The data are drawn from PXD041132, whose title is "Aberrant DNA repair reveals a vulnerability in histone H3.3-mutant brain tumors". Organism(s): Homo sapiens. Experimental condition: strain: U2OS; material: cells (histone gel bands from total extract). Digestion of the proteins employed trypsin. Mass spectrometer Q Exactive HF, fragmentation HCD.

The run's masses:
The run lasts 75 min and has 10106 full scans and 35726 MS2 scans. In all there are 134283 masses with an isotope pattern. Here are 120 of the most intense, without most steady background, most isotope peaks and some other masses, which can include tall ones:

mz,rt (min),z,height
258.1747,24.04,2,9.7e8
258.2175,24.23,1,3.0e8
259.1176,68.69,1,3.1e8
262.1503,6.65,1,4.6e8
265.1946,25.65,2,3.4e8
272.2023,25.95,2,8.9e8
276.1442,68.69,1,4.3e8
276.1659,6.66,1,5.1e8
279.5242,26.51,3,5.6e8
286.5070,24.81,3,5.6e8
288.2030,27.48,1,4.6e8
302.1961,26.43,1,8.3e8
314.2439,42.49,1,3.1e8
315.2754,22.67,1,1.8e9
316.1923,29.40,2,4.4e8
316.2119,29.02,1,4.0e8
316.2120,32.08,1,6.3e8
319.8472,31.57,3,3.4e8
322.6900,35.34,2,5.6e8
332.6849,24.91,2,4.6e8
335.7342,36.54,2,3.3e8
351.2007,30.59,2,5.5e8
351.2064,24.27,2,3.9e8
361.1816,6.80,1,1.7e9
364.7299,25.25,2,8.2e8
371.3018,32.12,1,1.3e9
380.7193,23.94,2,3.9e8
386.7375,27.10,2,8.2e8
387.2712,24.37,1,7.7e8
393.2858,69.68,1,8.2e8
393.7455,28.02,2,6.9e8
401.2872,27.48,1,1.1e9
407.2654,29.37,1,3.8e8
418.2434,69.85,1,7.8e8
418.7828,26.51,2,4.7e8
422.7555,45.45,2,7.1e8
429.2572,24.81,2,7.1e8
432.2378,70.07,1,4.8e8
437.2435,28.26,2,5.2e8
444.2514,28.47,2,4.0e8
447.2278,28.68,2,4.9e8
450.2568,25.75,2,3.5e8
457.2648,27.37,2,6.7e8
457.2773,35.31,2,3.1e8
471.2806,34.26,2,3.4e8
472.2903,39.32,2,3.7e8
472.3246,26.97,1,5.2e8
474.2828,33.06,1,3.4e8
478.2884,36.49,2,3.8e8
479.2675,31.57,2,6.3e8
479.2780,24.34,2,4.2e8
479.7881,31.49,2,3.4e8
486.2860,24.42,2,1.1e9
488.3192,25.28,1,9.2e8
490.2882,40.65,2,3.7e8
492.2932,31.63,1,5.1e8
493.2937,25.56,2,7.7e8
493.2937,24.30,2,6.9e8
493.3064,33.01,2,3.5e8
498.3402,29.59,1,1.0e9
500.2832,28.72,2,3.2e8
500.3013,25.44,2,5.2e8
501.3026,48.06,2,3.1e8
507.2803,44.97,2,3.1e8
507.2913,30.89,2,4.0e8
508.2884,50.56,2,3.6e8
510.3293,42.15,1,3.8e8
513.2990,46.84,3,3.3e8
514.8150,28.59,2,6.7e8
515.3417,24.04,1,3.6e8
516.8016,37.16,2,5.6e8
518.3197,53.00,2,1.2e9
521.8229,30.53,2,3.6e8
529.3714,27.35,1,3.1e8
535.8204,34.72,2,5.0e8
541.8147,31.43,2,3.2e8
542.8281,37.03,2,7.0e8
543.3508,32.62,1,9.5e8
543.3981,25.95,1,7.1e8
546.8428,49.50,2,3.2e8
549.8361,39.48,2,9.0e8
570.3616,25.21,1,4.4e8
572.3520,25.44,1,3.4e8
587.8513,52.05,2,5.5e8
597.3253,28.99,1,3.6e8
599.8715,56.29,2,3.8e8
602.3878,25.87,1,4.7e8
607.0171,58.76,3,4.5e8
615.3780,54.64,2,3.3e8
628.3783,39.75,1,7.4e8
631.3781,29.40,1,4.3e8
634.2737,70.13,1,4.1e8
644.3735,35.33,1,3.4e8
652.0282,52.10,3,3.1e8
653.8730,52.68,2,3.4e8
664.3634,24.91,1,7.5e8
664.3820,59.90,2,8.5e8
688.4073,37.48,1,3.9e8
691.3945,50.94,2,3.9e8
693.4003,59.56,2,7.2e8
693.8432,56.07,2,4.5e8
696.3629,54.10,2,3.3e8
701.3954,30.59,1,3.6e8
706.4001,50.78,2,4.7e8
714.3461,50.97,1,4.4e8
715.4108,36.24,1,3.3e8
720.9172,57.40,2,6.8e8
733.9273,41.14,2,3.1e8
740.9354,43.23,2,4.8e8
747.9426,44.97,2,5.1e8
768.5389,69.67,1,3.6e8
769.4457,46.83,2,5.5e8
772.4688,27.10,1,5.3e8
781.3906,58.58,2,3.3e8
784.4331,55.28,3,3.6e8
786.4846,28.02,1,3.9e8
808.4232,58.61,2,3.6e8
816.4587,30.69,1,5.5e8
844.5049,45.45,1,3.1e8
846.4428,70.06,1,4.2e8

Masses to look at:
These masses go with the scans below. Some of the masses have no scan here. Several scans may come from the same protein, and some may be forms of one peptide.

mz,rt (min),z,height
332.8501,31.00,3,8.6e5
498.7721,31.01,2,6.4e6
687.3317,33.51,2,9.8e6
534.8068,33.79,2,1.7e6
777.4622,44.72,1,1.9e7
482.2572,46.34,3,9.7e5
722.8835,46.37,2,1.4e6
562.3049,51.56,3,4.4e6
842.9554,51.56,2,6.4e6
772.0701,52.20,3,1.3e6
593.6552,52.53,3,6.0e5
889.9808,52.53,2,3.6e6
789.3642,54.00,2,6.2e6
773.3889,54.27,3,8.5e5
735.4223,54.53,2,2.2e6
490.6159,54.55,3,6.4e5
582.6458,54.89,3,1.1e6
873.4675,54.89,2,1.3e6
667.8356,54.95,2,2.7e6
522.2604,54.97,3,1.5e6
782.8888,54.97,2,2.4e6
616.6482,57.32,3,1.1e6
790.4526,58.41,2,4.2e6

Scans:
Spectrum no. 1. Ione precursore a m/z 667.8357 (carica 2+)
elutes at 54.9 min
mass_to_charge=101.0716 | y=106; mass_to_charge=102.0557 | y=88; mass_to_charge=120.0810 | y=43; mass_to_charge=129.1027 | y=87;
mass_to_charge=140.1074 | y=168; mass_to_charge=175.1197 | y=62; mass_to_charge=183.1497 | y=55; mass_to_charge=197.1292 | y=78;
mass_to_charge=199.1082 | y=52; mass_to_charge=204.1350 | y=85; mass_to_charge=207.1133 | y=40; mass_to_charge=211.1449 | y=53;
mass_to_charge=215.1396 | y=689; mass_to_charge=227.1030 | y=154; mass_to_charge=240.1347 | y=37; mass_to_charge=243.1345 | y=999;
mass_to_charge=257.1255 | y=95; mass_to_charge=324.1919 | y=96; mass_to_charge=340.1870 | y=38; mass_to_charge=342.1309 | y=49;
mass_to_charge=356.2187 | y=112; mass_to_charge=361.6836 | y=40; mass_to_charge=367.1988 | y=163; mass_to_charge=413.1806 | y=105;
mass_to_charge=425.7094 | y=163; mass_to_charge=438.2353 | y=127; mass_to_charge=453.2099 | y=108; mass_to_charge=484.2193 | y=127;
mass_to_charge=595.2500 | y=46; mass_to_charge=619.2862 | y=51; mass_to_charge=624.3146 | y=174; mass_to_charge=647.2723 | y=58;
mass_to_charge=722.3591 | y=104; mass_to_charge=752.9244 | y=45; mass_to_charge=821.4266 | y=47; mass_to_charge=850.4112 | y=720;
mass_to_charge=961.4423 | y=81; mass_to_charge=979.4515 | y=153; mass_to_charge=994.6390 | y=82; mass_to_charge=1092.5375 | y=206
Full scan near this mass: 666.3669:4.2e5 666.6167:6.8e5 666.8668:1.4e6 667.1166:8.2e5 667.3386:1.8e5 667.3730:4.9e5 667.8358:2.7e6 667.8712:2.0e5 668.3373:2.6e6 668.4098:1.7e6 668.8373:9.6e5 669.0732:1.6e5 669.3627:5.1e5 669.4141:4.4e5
Leading candidate: LEIEPEWAYGK 0.99
From: Peptidyl-prolyl cis-trans isomerase FKBP3 (FKBP3, Q00688)
Peak identities:
  102.0557 E immonium
  129.1027 y1-H2O
  199.1082 int(EP-CO)
  204.1350 y2
  215.1396 a2
  227.1030 int(EP)
  243.1345 b2
  340.1870 int(IEP)
  356.2187 b3
  367.1988 y3
  413.1806 int(PEW)
  425.7094 y7^2+
  438.2353 y4
  484.2193 int(PEWA)
  624.3146 y5
  850.4112 y7
  961.4423 y8-H2O
  979.4515 y8
  1092.5375 y9

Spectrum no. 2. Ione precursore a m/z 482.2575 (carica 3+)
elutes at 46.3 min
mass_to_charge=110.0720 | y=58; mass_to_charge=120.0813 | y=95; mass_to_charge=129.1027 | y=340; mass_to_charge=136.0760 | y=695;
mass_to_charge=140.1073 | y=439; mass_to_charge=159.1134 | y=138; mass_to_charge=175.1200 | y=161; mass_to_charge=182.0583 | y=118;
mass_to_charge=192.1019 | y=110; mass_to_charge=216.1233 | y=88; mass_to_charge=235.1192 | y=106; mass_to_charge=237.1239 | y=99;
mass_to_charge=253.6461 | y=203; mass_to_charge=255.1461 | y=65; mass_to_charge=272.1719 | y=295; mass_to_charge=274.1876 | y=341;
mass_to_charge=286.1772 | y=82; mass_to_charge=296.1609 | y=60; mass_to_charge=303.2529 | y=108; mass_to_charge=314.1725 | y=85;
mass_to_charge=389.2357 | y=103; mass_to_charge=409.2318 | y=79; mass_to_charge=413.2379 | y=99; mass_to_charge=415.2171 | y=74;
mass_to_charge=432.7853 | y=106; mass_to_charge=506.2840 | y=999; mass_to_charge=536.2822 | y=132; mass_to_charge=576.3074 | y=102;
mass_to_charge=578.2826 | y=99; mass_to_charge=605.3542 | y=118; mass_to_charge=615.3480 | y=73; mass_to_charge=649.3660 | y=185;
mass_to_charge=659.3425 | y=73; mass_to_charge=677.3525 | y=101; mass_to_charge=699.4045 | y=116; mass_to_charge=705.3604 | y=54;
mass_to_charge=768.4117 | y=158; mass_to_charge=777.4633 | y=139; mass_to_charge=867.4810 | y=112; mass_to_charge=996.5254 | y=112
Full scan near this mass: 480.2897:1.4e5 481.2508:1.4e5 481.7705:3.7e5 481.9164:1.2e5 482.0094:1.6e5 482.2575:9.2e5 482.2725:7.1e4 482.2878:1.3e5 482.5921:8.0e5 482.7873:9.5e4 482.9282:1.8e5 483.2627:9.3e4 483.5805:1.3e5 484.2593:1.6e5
Leading candidate: YTK[Propionyl]EVYVPHPR 0.65
From: Large ribosomal subunit protein bL27m (MRPL27, Q9P0M9), if the peptide is right
Peak identities:
  110.0720 H immonium
  136.0760 Y immonium
  175.1200 y1
  235.1192 int(PH)
  237.1239 a2
  253.6461 y4^2+
  255.1461 y2-NH3
  272.1719 y2
  286.1772 int(TK[Propionyl])
  296.1609 int(K[Propionyl]E-H2O)
  314.1725 int(K[Propionyl]E)
  409.2318 y3
  413.2379 int(K[Propionyl]EV)
  415.2171 int(TK[Propionyl]E)
  506.2840 y4
  576.3074 int(K[Propionyl]EVY)
  578.2826 b4
  605.3542 y5
  659.3425 b5-H2O
  677.3525 b5
  768.4117 y6
  867.4810 y7
  996.5254 y8

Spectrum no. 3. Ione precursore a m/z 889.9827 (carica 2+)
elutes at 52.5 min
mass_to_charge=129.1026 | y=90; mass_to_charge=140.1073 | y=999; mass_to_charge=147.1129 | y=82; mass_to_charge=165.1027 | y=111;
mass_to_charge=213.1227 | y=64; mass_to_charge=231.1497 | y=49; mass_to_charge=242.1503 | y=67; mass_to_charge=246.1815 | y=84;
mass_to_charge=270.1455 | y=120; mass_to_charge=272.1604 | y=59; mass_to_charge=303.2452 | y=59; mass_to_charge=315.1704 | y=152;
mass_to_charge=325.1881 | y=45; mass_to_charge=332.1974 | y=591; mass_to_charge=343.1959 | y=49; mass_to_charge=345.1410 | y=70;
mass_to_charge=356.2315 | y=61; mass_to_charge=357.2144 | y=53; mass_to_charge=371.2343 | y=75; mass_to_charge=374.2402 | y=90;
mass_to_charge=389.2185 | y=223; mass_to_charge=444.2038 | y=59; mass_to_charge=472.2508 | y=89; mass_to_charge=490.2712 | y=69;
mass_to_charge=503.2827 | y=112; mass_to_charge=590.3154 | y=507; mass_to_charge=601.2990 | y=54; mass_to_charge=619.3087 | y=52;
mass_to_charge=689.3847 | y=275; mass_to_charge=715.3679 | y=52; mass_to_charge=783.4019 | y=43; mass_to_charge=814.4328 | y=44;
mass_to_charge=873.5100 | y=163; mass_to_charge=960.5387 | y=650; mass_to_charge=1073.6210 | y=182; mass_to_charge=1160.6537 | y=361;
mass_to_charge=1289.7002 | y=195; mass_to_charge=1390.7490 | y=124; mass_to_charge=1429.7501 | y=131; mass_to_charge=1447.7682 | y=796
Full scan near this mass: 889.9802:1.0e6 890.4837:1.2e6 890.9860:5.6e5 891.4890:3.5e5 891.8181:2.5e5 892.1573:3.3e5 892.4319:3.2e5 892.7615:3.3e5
Leading candidate: FK[Propionyl]GTESISK[Propionyl]VSEQVK 0.90
From: Peptidyl-prolyl cis-trans isomerase FKBP3 (FKBP3, Q00688)
Peak identities:
  129.1026 y1-H2O
  147.1129 y1
  242.1503 int(K[Propionyl]G)
  246.1815 y2
  272.1604 int(SK[Propionyl])
  315.1704 b2-NH3
  325.1881 int(K[Propionyl]GT-H2O)
  332.1974 b2
  343.1959 int(K[Propionyl]GT)
  345.1410 int(SEQ)
  356.2315 y3-H2O
  357.2144 y3-NH3
  374.2402 y3
  389.2185 b3
  490.2712 b4
  503.2827 y4
  590.3154 y5
  601.2990 b5-H2O
  619.3087 b5
  689.3847 y6
  873.5100 y7
  960.5387 y8
  1073.6210 y9
  1160.6537 y10
  1289.7002 y11
  1390.7490 y12
  1429.7501 y13-H2O
  1447.7682 y13

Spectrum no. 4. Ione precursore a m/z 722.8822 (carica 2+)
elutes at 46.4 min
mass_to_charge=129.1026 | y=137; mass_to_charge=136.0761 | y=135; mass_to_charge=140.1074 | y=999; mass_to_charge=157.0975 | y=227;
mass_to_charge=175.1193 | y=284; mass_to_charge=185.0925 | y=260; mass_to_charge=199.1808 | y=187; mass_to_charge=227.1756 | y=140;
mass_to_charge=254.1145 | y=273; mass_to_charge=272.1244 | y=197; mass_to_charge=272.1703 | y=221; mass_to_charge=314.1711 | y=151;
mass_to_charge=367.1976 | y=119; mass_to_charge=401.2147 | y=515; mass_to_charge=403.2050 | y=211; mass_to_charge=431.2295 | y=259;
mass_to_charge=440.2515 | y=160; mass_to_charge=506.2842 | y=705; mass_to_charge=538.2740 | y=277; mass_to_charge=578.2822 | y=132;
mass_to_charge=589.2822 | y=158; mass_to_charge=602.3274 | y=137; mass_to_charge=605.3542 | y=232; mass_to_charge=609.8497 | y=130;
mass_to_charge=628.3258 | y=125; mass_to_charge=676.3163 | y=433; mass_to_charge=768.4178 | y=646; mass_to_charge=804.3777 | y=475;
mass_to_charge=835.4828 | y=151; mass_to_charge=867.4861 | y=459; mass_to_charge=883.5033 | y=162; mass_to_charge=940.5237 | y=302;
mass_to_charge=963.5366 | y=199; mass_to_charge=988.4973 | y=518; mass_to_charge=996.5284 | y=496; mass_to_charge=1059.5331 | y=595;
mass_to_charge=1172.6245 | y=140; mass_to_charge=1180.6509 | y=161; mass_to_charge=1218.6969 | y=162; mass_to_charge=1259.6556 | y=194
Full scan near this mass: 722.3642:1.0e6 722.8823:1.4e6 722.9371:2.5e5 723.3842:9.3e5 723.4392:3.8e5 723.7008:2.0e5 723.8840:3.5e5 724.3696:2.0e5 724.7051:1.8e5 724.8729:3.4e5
Leading candidate: YTK[Propionyl]EVYVPHPR 0.90
From: Large ribosomal subunit protein bL27m (MRPL27, Q9P0M9)
Peak identities:
  136.0761 Y immonium
  175.1193 y1
  272.1703 y2
  431.2295 b3-H2O
  506.2842 y4
  578.2822 b4
  605.3542 y5
  768.4178 y6
  867.4861 y7
  996.5284 y8
  1180.6509 y9

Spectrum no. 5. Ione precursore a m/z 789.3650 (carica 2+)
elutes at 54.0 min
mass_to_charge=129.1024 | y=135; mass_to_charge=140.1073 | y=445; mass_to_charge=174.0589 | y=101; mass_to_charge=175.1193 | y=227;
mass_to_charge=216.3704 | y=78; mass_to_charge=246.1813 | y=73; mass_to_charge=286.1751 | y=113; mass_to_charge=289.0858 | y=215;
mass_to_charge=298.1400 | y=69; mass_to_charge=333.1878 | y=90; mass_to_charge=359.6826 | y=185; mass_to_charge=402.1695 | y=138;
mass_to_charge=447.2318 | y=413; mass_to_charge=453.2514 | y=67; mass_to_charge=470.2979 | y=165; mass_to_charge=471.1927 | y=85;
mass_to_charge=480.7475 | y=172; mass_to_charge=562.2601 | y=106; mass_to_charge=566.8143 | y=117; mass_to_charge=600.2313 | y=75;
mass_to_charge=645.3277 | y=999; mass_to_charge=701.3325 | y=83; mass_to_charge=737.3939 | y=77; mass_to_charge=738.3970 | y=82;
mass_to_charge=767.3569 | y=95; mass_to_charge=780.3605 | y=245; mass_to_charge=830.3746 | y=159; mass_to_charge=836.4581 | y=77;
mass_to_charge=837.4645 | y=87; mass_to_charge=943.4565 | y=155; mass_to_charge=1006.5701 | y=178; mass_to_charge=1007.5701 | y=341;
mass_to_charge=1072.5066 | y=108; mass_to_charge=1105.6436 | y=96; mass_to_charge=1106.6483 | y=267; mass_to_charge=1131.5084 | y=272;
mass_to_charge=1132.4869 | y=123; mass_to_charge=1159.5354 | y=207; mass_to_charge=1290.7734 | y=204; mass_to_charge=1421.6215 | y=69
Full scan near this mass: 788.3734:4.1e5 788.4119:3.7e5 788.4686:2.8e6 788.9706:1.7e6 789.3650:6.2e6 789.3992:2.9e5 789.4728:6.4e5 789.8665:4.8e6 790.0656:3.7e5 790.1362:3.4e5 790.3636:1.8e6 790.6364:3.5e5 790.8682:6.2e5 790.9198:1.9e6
Leading candidate: [Acetyl]-MDLSELERDNTGR 0.99
From: Ribonuclease H2 subunit A (RNASEH2A, O75792)
Peak identities:
  174.0589 b1
  175.1193 y1
  289.0858 b2
  333.1878 y3
  359.6826 y6^2+
  402.1695 b3
  447.2318 y4
  471.1927 b4-H2O
  480.7475 y8^2+
  562.2601 y5
  600.2313 b5-H2O
  645.3277 y11^2+
  701.3325 y6-NH3
  780.3605 p-H2O^2+
  830.3746 y7-NH3
  943.4565 y8-NH3
  1072.5066 y9-NH3
  1131.5084 b9
  1159.5354 y10-NH3

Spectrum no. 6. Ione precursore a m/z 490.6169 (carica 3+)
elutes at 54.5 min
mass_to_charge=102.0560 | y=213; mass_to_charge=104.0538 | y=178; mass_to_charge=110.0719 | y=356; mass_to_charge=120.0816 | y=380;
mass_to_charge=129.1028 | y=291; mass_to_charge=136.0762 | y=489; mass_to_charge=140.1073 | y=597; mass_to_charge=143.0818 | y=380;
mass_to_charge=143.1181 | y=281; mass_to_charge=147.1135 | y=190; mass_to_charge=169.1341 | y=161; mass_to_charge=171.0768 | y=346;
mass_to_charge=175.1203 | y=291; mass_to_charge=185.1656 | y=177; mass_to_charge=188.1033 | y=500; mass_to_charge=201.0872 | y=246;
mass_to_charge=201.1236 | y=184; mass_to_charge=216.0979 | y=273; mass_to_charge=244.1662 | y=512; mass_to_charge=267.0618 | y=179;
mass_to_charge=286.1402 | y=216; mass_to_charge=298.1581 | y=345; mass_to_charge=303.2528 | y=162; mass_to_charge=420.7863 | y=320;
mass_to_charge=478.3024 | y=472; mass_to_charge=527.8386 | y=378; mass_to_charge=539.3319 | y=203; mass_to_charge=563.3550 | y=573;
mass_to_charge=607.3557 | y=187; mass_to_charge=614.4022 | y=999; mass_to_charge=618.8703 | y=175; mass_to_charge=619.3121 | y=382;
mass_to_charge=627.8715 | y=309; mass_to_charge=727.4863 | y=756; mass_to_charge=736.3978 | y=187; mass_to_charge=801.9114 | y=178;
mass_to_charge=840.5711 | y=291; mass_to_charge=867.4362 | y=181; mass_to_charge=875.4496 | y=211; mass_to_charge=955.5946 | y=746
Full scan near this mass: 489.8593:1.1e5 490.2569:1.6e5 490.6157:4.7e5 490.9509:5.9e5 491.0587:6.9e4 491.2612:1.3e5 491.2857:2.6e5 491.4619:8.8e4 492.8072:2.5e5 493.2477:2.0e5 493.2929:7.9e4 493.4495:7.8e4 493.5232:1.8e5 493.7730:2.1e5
Leading candidate: NTEAVDLITRLPK 0.99
From: Large ribosomal subunit protein bL27m (MRPL27, Q9P0M9)
Peak identities:
  102.0560 E immonium
  129.1028 y1-H2O
  147.1135 y1
  188.1033 a2
  201.0872 int(EA)
  216.0979 b2
  244.1662 y2
  286.1402 int(AVD)
  420.7863 y7^2+
  478.3024 y8^2+
  527.8386 y9^2+
  563.3550 y10^2+
  614.4022 y5
  618.8703 y11-H2O^2+
  627.8715 y11^2+
  727.4863 y6
  840.5711 y7
  955.5946 y8

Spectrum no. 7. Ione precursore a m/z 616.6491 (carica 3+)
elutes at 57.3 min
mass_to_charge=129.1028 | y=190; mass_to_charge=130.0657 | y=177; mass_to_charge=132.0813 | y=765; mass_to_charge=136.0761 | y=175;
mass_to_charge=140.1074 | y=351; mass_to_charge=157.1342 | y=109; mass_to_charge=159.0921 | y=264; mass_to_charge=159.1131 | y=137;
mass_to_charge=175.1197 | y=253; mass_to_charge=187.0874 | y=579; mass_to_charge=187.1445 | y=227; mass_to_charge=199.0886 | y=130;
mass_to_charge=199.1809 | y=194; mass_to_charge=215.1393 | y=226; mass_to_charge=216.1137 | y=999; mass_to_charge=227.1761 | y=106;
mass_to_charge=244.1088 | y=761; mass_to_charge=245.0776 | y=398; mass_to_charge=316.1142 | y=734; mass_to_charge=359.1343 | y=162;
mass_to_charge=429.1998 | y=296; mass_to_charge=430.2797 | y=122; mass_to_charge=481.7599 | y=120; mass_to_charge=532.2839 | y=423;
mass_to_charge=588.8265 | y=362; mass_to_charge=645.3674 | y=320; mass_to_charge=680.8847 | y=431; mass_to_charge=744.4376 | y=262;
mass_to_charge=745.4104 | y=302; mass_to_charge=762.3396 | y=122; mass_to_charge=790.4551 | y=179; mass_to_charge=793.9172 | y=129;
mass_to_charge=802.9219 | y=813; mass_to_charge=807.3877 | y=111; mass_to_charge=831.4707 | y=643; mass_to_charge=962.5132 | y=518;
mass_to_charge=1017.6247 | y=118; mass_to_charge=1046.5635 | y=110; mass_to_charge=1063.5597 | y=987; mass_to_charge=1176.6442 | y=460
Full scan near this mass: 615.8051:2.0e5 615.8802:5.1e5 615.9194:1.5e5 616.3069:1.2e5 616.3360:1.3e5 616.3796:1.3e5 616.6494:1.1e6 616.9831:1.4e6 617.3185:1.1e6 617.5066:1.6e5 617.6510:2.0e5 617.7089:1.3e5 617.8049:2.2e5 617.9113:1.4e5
Leading candidate: GWDEALLTMSKGEK[Propionyl]AR 0.80
From: Peptidyl-prolyl cis-trans isomerase FKBP3 (FKBP3, Q00688), if the peptide is right
Peak identities:
  159.0921 W immonium
  175.1197 y1
  187.1445 int(LT-CO)
  199.1809 int(LL-CO)
  215.1393 int(LT)
  216.1137 a2
  227.1761 int(LL)
  244.1088 b2
  245.0776 int(DE)
  316.1142 int(DEA)
  359.1343 b3
  429.1998 int(DEAL)
  430.2797 y3
  481.7599 y8^2+
  532.2839 y9^2+
  588.8265 y10^2+
  645.3674 y11^2+
  680.8847 y12^2+
  744.4376 y6
  745.4104 y13^2+
  793.9172 y14-H2O^2+
  802.9219 y14^2+
  831.4707 y7
  962.5132 y8
  1063.5597 y9
  1176.6442 y10

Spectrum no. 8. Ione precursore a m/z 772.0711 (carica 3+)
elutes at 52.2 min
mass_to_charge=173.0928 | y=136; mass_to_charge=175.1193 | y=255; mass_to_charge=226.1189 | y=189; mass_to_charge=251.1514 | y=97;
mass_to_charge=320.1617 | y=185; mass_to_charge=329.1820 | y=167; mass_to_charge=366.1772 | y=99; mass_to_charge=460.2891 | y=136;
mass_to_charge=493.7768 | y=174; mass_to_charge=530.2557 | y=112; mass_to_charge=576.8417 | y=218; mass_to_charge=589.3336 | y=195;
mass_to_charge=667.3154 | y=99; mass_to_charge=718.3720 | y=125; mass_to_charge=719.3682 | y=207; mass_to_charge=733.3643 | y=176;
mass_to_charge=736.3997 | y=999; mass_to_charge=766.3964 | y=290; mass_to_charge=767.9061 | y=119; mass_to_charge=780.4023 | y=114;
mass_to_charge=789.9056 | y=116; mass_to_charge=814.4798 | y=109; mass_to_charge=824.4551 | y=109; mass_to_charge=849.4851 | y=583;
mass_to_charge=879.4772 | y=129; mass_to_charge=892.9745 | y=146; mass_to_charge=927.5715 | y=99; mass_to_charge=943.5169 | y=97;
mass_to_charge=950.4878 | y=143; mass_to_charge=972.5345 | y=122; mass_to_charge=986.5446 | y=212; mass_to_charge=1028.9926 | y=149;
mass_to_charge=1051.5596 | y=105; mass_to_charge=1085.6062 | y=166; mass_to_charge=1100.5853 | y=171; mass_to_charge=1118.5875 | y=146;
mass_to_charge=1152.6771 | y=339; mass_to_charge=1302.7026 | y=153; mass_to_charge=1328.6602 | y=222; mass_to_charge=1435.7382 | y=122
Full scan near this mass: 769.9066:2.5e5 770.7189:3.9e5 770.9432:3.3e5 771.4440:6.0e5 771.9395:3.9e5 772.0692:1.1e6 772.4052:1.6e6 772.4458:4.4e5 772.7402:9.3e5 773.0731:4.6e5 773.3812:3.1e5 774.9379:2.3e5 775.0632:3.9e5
Leading candidate: TANKDHLVTAYNHLFETK[Propionyl]R 0.90
From: Peptidyl-prolyl cis-trans isomerase FKBP3 (FKBP3, Q00688)
Peak identities:
  173.0928 b2
  175.1193 y1
  251.1514 int(HL)
  366.1772 int(DHL)
  460.2891 y3
  493.7768 y7^2+
  530.2557 b5
  589.3336 y4
  667.3154 b6
  718.3720 y11^2+
  719.3682 y5-NH3
  733.3643 b13^2+
  736.3997 y5
  766.3964 p-NH3^3+
  767.9061 y12^2+
  780.4023 b7
  789.9056 b14^2+
  824.4551 y13^2+
  849.4851 y6
  879.4772 b8
  892.9745 y14^2+
  950.4878 y15^2+
  986.5446 y7
  1051.5596 b10
  1100.5853 y8
  1328.6602 b12
  1435.7382 y11

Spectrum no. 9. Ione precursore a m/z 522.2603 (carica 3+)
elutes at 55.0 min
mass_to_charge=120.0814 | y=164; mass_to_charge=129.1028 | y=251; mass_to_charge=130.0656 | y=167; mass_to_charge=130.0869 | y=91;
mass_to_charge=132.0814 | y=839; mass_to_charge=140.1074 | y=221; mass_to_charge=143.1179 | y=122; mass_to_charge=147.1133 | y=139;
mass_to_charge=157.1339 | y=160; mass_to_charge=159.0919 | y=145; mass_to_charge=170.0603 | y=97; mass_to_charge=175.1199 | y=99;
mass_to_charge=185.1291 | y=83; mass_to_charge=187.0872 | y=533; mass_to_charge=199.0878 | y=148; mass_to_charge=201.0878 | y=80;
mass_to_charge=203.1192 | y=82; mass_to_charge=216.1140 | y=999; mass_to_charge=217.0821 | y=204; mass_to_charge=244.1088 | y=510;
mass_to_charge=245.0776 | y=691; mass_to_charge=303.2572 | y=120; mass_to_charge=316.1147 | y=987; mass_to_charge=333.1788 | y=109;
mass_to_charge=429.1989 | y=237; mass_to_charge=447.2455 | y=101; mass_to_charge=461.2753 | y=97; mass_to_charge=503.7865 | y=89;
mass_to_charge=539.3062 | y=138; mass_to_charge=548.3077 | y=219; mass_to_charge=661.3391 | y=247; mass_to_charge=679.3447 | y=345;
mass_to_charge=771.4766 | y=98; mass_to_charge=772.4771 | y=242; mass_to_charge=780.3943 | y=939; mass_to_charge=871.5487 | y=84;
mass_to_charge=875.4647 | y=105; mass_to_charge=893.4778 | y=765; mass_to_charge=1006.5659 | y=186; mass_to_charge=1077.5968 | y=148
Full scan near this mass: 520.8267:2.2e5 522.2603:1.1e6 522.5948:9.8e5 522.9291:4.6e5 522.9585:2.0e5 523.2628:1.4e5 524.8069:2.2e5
Leading candidate: GWDEALLTMSKGEK 0.99
From: Peptidyl-prolyl cis-trans isomerase FKBP3 (FKBP3, Q00688)
Peak identities:
  129.1028 y1-H2O
  130.0656 y2-NH3^2+
  130.0869 y1-NH3
  147.1133 y1
  157.1339 int(AL-CO)
  159.0919 W immonium
  185.1291 int(AL)
  201.0878 int(EA)
  216.1140 a2
  217.0821 int(DE-CO)
  244.1088 b2
  245.0776 int(DE)
  316.1147 int(DEA)
  333.1788 y3
  429.1989 int(DEAL)
  447.2455 y8^2+
  461.2753 y4
  503.7865 y9^2+
  539.3062 y10^2+
  548.3077 y5
  661.3391 y12^2+
  679.3447 y6
  780.3943 y7
  875.4647 y8-H2O
  893.4778 y8
  1006.5659 y9
  1077.5968 y10

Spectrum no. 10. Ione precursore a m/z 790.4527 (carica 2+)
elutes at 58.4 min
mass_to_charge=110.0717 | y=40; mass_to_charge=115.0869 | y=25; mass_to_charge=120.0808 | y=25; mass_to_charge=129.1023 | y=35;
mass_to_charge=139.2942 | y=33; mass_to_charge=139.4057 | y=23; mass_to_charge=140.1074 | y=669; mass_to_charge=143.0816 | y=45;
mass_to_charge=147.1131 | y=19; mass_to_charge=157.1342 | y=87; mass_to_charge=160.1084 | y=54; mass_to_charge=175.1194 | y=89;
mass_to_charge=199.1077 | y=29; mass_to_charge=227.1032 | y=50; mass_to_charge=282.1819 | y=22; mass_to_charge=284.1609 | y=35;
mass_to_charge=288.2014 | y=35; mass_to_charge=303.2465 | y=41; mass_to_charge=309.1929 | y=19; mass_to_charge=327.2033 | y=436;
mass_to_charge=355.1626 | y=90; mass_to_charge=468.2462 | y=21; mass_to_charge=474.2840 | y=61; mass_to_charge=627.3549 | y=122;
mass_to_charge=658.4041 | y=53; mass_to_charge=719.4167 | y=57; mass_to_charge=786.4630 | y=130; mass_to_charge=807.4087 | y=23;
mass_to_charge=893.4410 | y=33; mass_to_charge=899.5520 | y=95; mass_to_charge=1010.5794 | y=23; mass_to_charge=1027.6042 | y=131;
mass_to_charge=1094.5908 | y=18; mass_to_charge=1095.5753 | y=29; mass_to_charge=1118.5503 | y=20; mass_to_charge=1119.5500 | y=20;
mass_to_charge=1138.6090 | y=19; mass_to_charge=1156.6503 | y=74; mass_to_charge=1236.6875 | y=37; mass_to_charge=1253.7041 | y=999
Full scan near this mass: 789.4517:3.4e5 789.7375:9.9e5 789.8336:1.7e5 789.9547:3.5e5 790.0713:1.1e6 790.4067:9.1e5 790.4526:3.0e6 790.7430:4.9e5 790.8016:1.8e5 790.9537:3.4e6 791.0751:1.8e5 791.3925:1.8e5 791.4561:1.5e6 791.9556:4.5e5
Leading candidate: AAK[Propionyl]PEQIQK[Propionyl]WIR 0.90
From: Serine/threonine-protein kinase VRK1 (VRK1, Q99986)
Peak identities:
  115.0869 a2
  143.0816 b2
  175.1194 y1
  199.1077 int(PE-CO)
  227.1032 int(PE)
  282.1819 int(K[Propionyl]P)
  288.2014 y2
  309.1929 b3-H2O
  327.2033 b3
  355.1626 int(PEQ)
  468.2462 int(PEQI)
  474.2840 y3
  627.3549 y9^2+
  658.4041 y4
  719.4167 y10^2+
  786.4630 y5
  899.5520 y6
  1010.5794 y7-NH3
  1027.6042 y7
  1156.6503 y8
  1253.7041 y9

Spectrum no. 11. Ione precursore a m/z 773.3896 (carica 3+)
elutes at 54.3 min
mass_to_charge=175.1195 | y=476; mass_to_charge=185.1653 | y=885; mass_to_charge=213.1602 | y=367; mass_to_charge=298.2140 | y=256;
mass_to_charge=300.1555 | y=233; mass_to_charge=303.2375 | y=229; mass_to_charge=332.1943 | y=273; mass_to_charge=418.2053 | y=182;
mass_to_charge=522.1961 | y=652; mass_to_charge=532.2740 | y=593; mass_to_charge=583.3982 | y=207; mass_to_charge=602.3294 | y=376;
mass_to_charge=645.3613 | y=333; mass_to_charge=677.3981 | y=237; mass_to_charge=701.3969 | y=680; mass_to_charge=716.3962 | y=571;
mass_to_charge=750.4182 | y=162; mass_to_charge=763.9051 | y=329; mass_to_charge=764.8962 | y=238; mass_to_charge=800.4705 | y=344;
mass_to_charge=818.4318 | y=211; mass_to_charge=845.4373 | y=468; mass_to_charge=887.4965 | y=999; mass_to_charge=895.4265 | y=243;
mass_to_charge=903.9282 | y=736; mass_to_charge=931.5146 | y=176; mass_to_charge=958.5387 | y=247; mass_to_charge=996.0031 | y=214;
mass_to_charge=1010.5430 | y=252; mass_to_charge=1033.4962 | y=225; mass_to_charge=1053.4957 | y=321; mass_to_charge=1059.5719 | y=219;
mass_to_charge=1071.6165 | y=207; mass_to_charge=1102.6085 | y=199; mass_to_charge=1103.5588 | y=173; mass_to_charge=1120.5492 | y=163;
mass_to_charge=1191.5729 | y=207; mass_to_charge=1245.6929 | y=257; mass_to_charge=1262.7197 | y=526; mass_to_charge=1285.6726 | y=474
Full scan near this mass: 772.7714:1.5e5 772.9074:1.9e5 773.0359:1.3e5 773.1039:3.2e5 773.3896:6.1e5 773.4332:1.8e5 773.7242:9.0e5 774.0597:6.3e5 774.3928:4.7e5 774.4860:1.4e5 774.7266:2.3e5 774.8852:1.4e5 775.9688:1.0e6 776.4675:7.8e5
Leading candidate: IVDK[Propionyl]PGDHDPETLEAIAENAK 0.90
From: CCA tRNA nucleotidyltransferase 1, mitochondrial (TRNT1, Q96Q11)
Peak identities:
  185.1653 a2
  213.1602 b2
  300.1555 int(DK[Propionyl])
  332.1943 y3
  522.1961 int(PGDHD)
  532.2740 y5
  645.3613 y6
  716.3962 y7
  845.4373 y8
  895.4265 y17-NH3^2+
  903.9282 y17^2+
  996.0031 y18^2+
  1033.4962 b9
  1053.4957 y19^2+
  1059.5719 y10
  1285.6726 y12

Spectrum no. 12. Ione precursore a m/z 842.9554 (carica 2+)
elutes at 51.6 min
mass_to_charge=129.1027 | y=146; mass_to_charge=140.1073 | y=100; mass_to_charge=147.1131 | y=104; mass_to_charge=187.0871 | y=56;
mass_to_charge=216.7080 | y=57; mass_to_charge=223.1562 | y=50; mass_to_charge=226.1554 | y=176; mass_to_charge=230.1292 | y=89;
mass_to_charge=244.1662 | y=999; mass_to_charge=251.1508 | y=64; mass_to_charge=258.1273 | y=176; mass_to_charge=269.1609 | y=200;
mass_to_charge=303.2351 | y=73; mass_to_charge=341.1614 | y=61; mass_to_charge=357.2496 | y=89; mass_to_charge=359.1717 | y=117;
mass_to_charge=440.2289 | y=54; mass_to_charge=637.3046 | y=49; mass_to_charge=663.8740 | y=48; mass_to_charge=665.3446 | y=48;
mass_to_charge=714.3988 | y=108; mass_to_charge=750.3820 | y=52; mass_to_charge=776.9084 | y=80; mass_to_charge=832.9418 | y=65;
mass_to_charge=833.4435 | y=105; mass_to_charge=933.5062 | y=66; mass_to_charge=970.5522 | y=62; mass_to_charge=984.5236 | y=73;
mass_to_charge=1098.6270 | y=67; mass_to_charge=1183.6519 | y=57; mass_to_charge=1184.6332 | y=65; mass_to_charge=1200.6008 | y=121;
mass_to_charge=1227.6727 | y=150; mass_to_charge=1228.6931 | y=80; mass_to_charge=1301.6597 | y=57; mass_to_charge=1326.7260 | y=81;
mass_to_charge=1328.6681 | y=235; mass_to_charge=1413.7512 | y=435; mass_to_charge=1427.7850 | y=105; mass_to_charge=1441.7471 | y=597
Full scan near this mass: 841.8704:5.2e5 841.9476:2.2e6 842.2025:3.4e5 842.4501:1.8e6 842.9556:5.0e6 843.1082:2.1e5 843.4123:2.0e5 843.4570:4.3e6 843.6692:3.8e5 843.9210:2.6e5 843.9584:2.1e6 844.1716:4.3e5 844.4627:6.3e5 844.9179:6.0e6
Leading candidate: AWTVEQLRSEQLPK 0.99
From: Peptidyl-prolyl cis-trans isomerase FKBP3 (FKBP3, Q00688)
Peak identities:
  129.1027 y1-H2O
  147.1131 y1
  226.1554 y2-H2O
  230.1292 a2
  244.1662 y2
  258.1273 b2
  341.1614 b3-H2O
  357.2496 y3
  359.1717 b3
  440.2289 b4-H2O
  663.8740 y11^2+
  714.3988 y12^2+
  984.5236 b8
  1098.6270 y9
  1200.6008 b10
  1227.6727 y10
  1326.7260 y11
  1328.6681 b11
  1413.7512 a12
  1427.7850 y12
  1441.7471 b12

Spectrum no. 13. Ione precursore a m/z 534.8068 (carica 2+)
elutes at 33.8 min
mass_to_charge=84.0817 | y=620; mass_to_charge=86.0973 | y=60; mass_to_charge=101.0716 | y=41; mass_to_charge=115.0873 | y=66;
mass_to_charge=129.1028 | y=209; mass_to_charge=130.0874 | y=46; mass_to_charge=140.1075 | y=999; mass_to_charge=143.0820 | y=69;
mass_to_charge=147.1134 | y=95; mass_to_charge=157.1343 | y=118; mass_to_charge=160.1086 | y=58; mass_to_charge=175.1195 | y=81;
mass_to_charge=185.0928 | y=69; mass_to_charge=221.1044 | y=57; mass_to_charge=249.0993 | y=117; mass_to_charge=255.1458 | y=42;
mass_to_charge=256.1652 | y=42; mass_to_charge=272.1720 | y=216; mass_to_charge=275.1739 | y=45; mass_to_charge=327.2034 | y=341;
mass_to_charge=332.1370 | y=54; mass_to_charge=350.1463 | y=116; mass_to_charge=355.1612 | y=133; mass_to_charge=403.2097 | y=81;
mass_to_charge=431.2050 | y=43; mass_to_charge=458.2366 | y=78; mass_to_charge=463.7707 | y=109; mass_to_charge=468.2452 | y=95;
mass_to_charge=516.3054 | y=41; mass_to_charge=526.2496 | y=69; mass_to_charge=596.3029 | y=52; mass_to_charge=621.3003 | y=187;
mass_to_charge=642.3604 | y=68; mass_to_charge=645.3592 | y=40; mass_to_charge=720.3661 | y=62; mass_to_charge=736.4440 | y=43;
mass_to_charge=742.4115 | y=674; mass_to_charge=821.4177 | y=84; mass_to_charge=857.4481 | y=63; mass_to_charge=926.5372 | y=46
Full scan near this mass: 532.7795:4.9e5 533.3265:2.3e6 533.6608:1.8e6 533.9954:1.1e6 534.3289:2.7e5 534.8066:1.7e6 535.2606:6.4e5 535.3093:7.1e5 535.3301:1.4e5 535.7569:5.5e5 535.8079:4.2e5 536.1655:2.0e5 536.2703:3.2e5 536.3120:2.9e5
Relative to scan 10, this peptide measures about 511.29 Da lighter. The peaks in common include scan 10's b2 and b3. Moved by the same mass, divided by the ion's charge: scan 10's y4 to 147.1134 (y1 here), y5 to 275.1739 (y2 here), y8 to 645.3592 (y5 here), y9 to 742.4115 (y6 here), y10^2+ to 463.7707 (y7^2+ here).
Leading candidate: AAK[Propionyl]PEQIQK 0.90
From: Serine/threonine-protein kinase VRK1 (VRK1, Q99986)
Peak identities:
  84.0817 K-NH3 immonium
  86.0973 L/I immonium
  101.0716 Q immonium
  115.0873 a2
  129.1028 y1-H2O
  130.0874 y1-NH3
  143.0820 b2
  147.1134 y1
  275.1739 y2
  327.2034 b3
  355.1612 int(PEQ)
  463.7707 y7^2+
  468.2452 int(PEQI)
  596.3029 int(PEQIQ)
  645.3592 y5
  742.4115 y6
  926.5372 y7

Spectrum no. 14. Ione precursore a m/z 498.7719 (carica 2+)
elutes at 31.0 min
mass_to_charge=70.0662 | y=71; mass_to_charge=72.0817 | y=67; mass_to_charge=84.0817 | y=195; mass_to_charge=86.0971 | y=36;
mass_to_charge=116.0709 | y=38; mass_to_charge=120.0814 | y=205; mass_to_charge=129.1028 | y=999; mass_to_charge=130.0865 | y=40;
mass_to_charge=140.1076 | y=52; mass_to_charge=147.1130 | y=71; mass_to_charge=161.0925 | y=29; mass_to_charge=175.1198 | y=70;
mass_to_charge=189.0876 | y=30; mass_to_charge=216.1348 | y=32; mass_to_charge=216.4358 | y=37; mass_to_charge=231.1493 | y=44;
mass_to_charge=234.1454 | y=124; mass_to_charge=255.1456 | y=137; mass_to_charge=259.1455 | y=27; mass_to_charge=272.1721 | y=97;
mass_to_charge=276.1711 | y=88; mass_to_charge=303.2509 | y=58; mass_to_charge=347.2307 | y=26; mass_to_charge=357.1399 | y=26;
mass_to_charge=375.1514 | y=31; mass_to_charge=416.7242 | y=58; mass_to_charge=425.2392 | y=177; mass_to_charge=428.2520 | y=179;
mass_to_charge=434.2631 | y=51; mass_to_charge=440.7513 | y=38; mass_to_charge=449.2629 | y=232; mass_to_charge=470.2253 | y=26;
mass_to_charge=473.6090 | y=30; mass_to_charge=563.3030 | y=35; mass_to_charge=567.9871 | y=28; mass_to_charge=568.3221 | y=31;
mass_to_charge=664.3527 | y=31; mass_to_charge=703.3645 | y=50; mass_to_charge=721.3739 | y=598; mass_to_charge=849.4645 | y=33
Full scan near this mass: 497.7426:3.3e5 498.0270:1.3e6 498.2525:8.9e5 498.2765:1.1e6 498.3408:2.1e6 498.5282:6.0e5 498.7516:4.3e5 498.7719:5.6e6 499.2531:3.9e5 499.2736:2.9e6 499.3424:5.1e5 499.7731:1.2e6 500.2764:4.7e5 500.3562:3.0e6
Leading candidate: FKGTESISK 0.99
From: Peptidyl-prolyl cis-trans isomerase FKBP3 (FKBP3, Q00688)
Peak identities:
  84.0817 K-NH3 immonium
  86.0971 L/I immonium
  120.0814 F immonium
  129.1028 y1-H2O
  130.0865 y1-NH3
  147.1130 y1
  216.1348 y2-H2O
  234.1454 y2
  259.1455 b2-NH3
  276.1711 b2
  347.2307 y3
  375.1514 int(GTES)
  416.7242 y8-NH3^2+
  425.2392 y8^2+
  434.2631 y4
  563.3030 y5
  664.3527 y6
  703.3645 y7-H2O
  721.3739 y7
  849.4645 y8

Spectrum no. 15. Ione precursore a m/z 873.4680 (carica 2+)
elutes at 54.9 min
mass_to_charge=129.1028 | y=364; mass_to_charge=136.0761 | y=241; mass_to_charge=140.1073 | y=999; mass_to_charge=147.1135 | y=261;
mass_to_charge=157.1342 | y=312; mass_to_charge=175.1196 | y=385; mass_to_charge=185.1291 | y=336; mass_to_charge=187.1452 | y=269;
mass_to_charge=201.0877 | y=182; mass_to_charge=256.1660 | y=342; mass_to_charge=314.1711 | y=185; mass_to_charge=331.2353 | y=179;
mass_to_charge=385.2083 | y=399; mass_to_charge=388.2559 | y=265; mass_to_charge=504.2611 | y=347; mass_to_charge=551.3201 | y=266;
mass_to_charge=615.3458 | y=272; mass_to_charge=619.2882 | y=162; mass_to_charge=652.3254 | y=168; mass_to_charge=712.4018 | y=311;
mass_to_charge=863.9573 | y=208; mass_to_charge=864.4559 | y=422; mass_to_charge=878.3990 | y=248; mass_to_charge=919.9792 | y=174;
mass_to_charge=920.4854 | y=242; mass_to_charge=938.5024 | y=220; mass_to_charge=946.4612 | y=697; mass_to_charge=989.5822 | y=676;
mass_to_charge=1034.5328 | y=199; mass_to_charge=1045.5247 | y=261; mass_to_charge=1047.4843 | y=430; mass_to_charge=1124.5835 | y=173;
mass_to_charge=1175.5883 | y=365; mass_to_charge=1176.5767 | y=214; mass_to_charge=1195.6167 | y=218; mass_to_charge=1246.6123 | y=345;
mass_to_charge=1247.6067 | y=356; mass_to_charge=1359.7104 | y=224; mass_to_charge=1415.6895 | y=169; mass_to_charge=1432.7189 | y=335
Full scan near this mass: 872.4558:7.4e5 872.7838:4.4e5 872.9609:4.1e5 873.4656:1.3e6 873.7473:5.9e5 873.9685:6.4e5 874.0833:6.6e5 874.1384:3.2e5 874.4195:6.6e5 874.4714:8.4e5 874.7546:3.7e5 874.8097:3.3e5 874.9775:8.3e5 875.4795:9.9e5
Leading candidate: ARLEIEPEWAYGK[Propionyl]K 0.90
From: Peptidyl-prolyl cis-trans isomerase FKBP3 (FKBP3, Q00688)
Peak identities:
  129.1028 y1-H2O
  136.0761 Y immonium
  147.1135 y1
  331.2353 y2
  388.2559 y3
  551.3201 y4
  712.4018 b6
  864.4559 p-H2O^2+
  920.4854 b8-H2O
  938.5024 b8
  1034.5328 y8
  1124.5835 b9
  1195.6167 b10
  1415.6895 b12

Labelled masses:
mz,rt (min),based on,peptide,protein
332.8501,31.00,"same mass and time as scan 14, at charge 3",FKGTESISK,FKBP3
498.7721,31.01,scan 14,FKGTESISK,FKBP3
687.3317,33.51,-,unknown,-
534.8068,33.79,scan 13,AAK[Propionyl]PEQIQK,VRK1
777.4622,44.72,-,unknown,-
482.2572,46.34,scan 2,YTK[Propionyl]EVYVPHPR (uncertain),"MRPL27, if the peptide is right"
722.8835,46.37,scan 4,YTK[Propionyl]EVYVPHPR,MRPL27
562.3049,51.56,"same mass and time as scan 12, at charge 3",AWTVEQLRSEQLPK,FKBP3
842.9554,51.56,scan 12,AWTVEQLRSEQLPK,FKBP3
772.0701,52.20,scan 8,TANKDHLVTAYNHLFETK[Propionyl]R,FKBP3
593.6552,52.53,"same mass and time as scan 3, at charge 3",FK[Propionyl]GTESISK[Propionyl]VSEQVK,FKBP3
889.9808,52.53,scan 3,FK[Propionyl]GTESISK[Propionyl]VSEQVK,FKBP3
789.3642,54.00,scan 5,[Acetyl]-MDLSELERDNTGR,RNASEH2A
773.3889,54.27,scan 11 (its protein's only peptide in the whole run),IVDK[Propionyl]PGDHDPETLEAIAENAK,TRNT1 (rests on one peptide)
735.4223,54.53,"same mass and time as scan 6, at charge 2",NTEAVDLITRLPK,MRPL27
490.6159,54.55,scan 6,NTEAVDLITRLPK,MRPL27
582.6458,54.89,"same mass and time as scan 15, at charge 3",ARLEIEPEWAYGK[Propionyl]K,FKBP3
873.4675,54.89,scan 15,ARLEIEPEWAYGK[Propionyl]K,FKBP3
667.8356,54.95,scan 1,LEIEPEWAYGK,FKBP3
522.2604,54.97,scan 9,GWDEALLTMSKGEK,FKBP3
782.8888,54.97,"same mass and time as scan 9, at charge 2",GWDEALLTMSKGEK,FKBP3
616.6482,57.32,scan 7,GWDEALLTMSKGEK[Propionyl]AR (uncertain),"FKBP3, if the peptide is right"
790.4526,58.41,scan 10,AAK[Propionyl]PEQIQK[Propionyl]WIR,VRK1

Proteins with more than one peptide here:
- Scans 1, 3, 8, 9, 12, 14 and 15: 7 peptides of Peptidyl-prolyl cis-trans isomerase FKBP3 (FKBP3, Q00688). These scans cover residues 9-22, 53-86 and 174-201 of its 224 residues. Scan 7 may belong here too.
- Scans 4 and 6: 2 peptides of Large ribosomal subunit protein bL27m (MRPL27, Q9P0M9). These scans cover residues 99-122 of its 148 residues. Scan 2 may belong here too.
- Scans 10 and 13: 2 peptides of Serine/threonine-protein kinase VRK1 (VRK1, Q99986). These scans cover residues 90-101 of its 396 residues.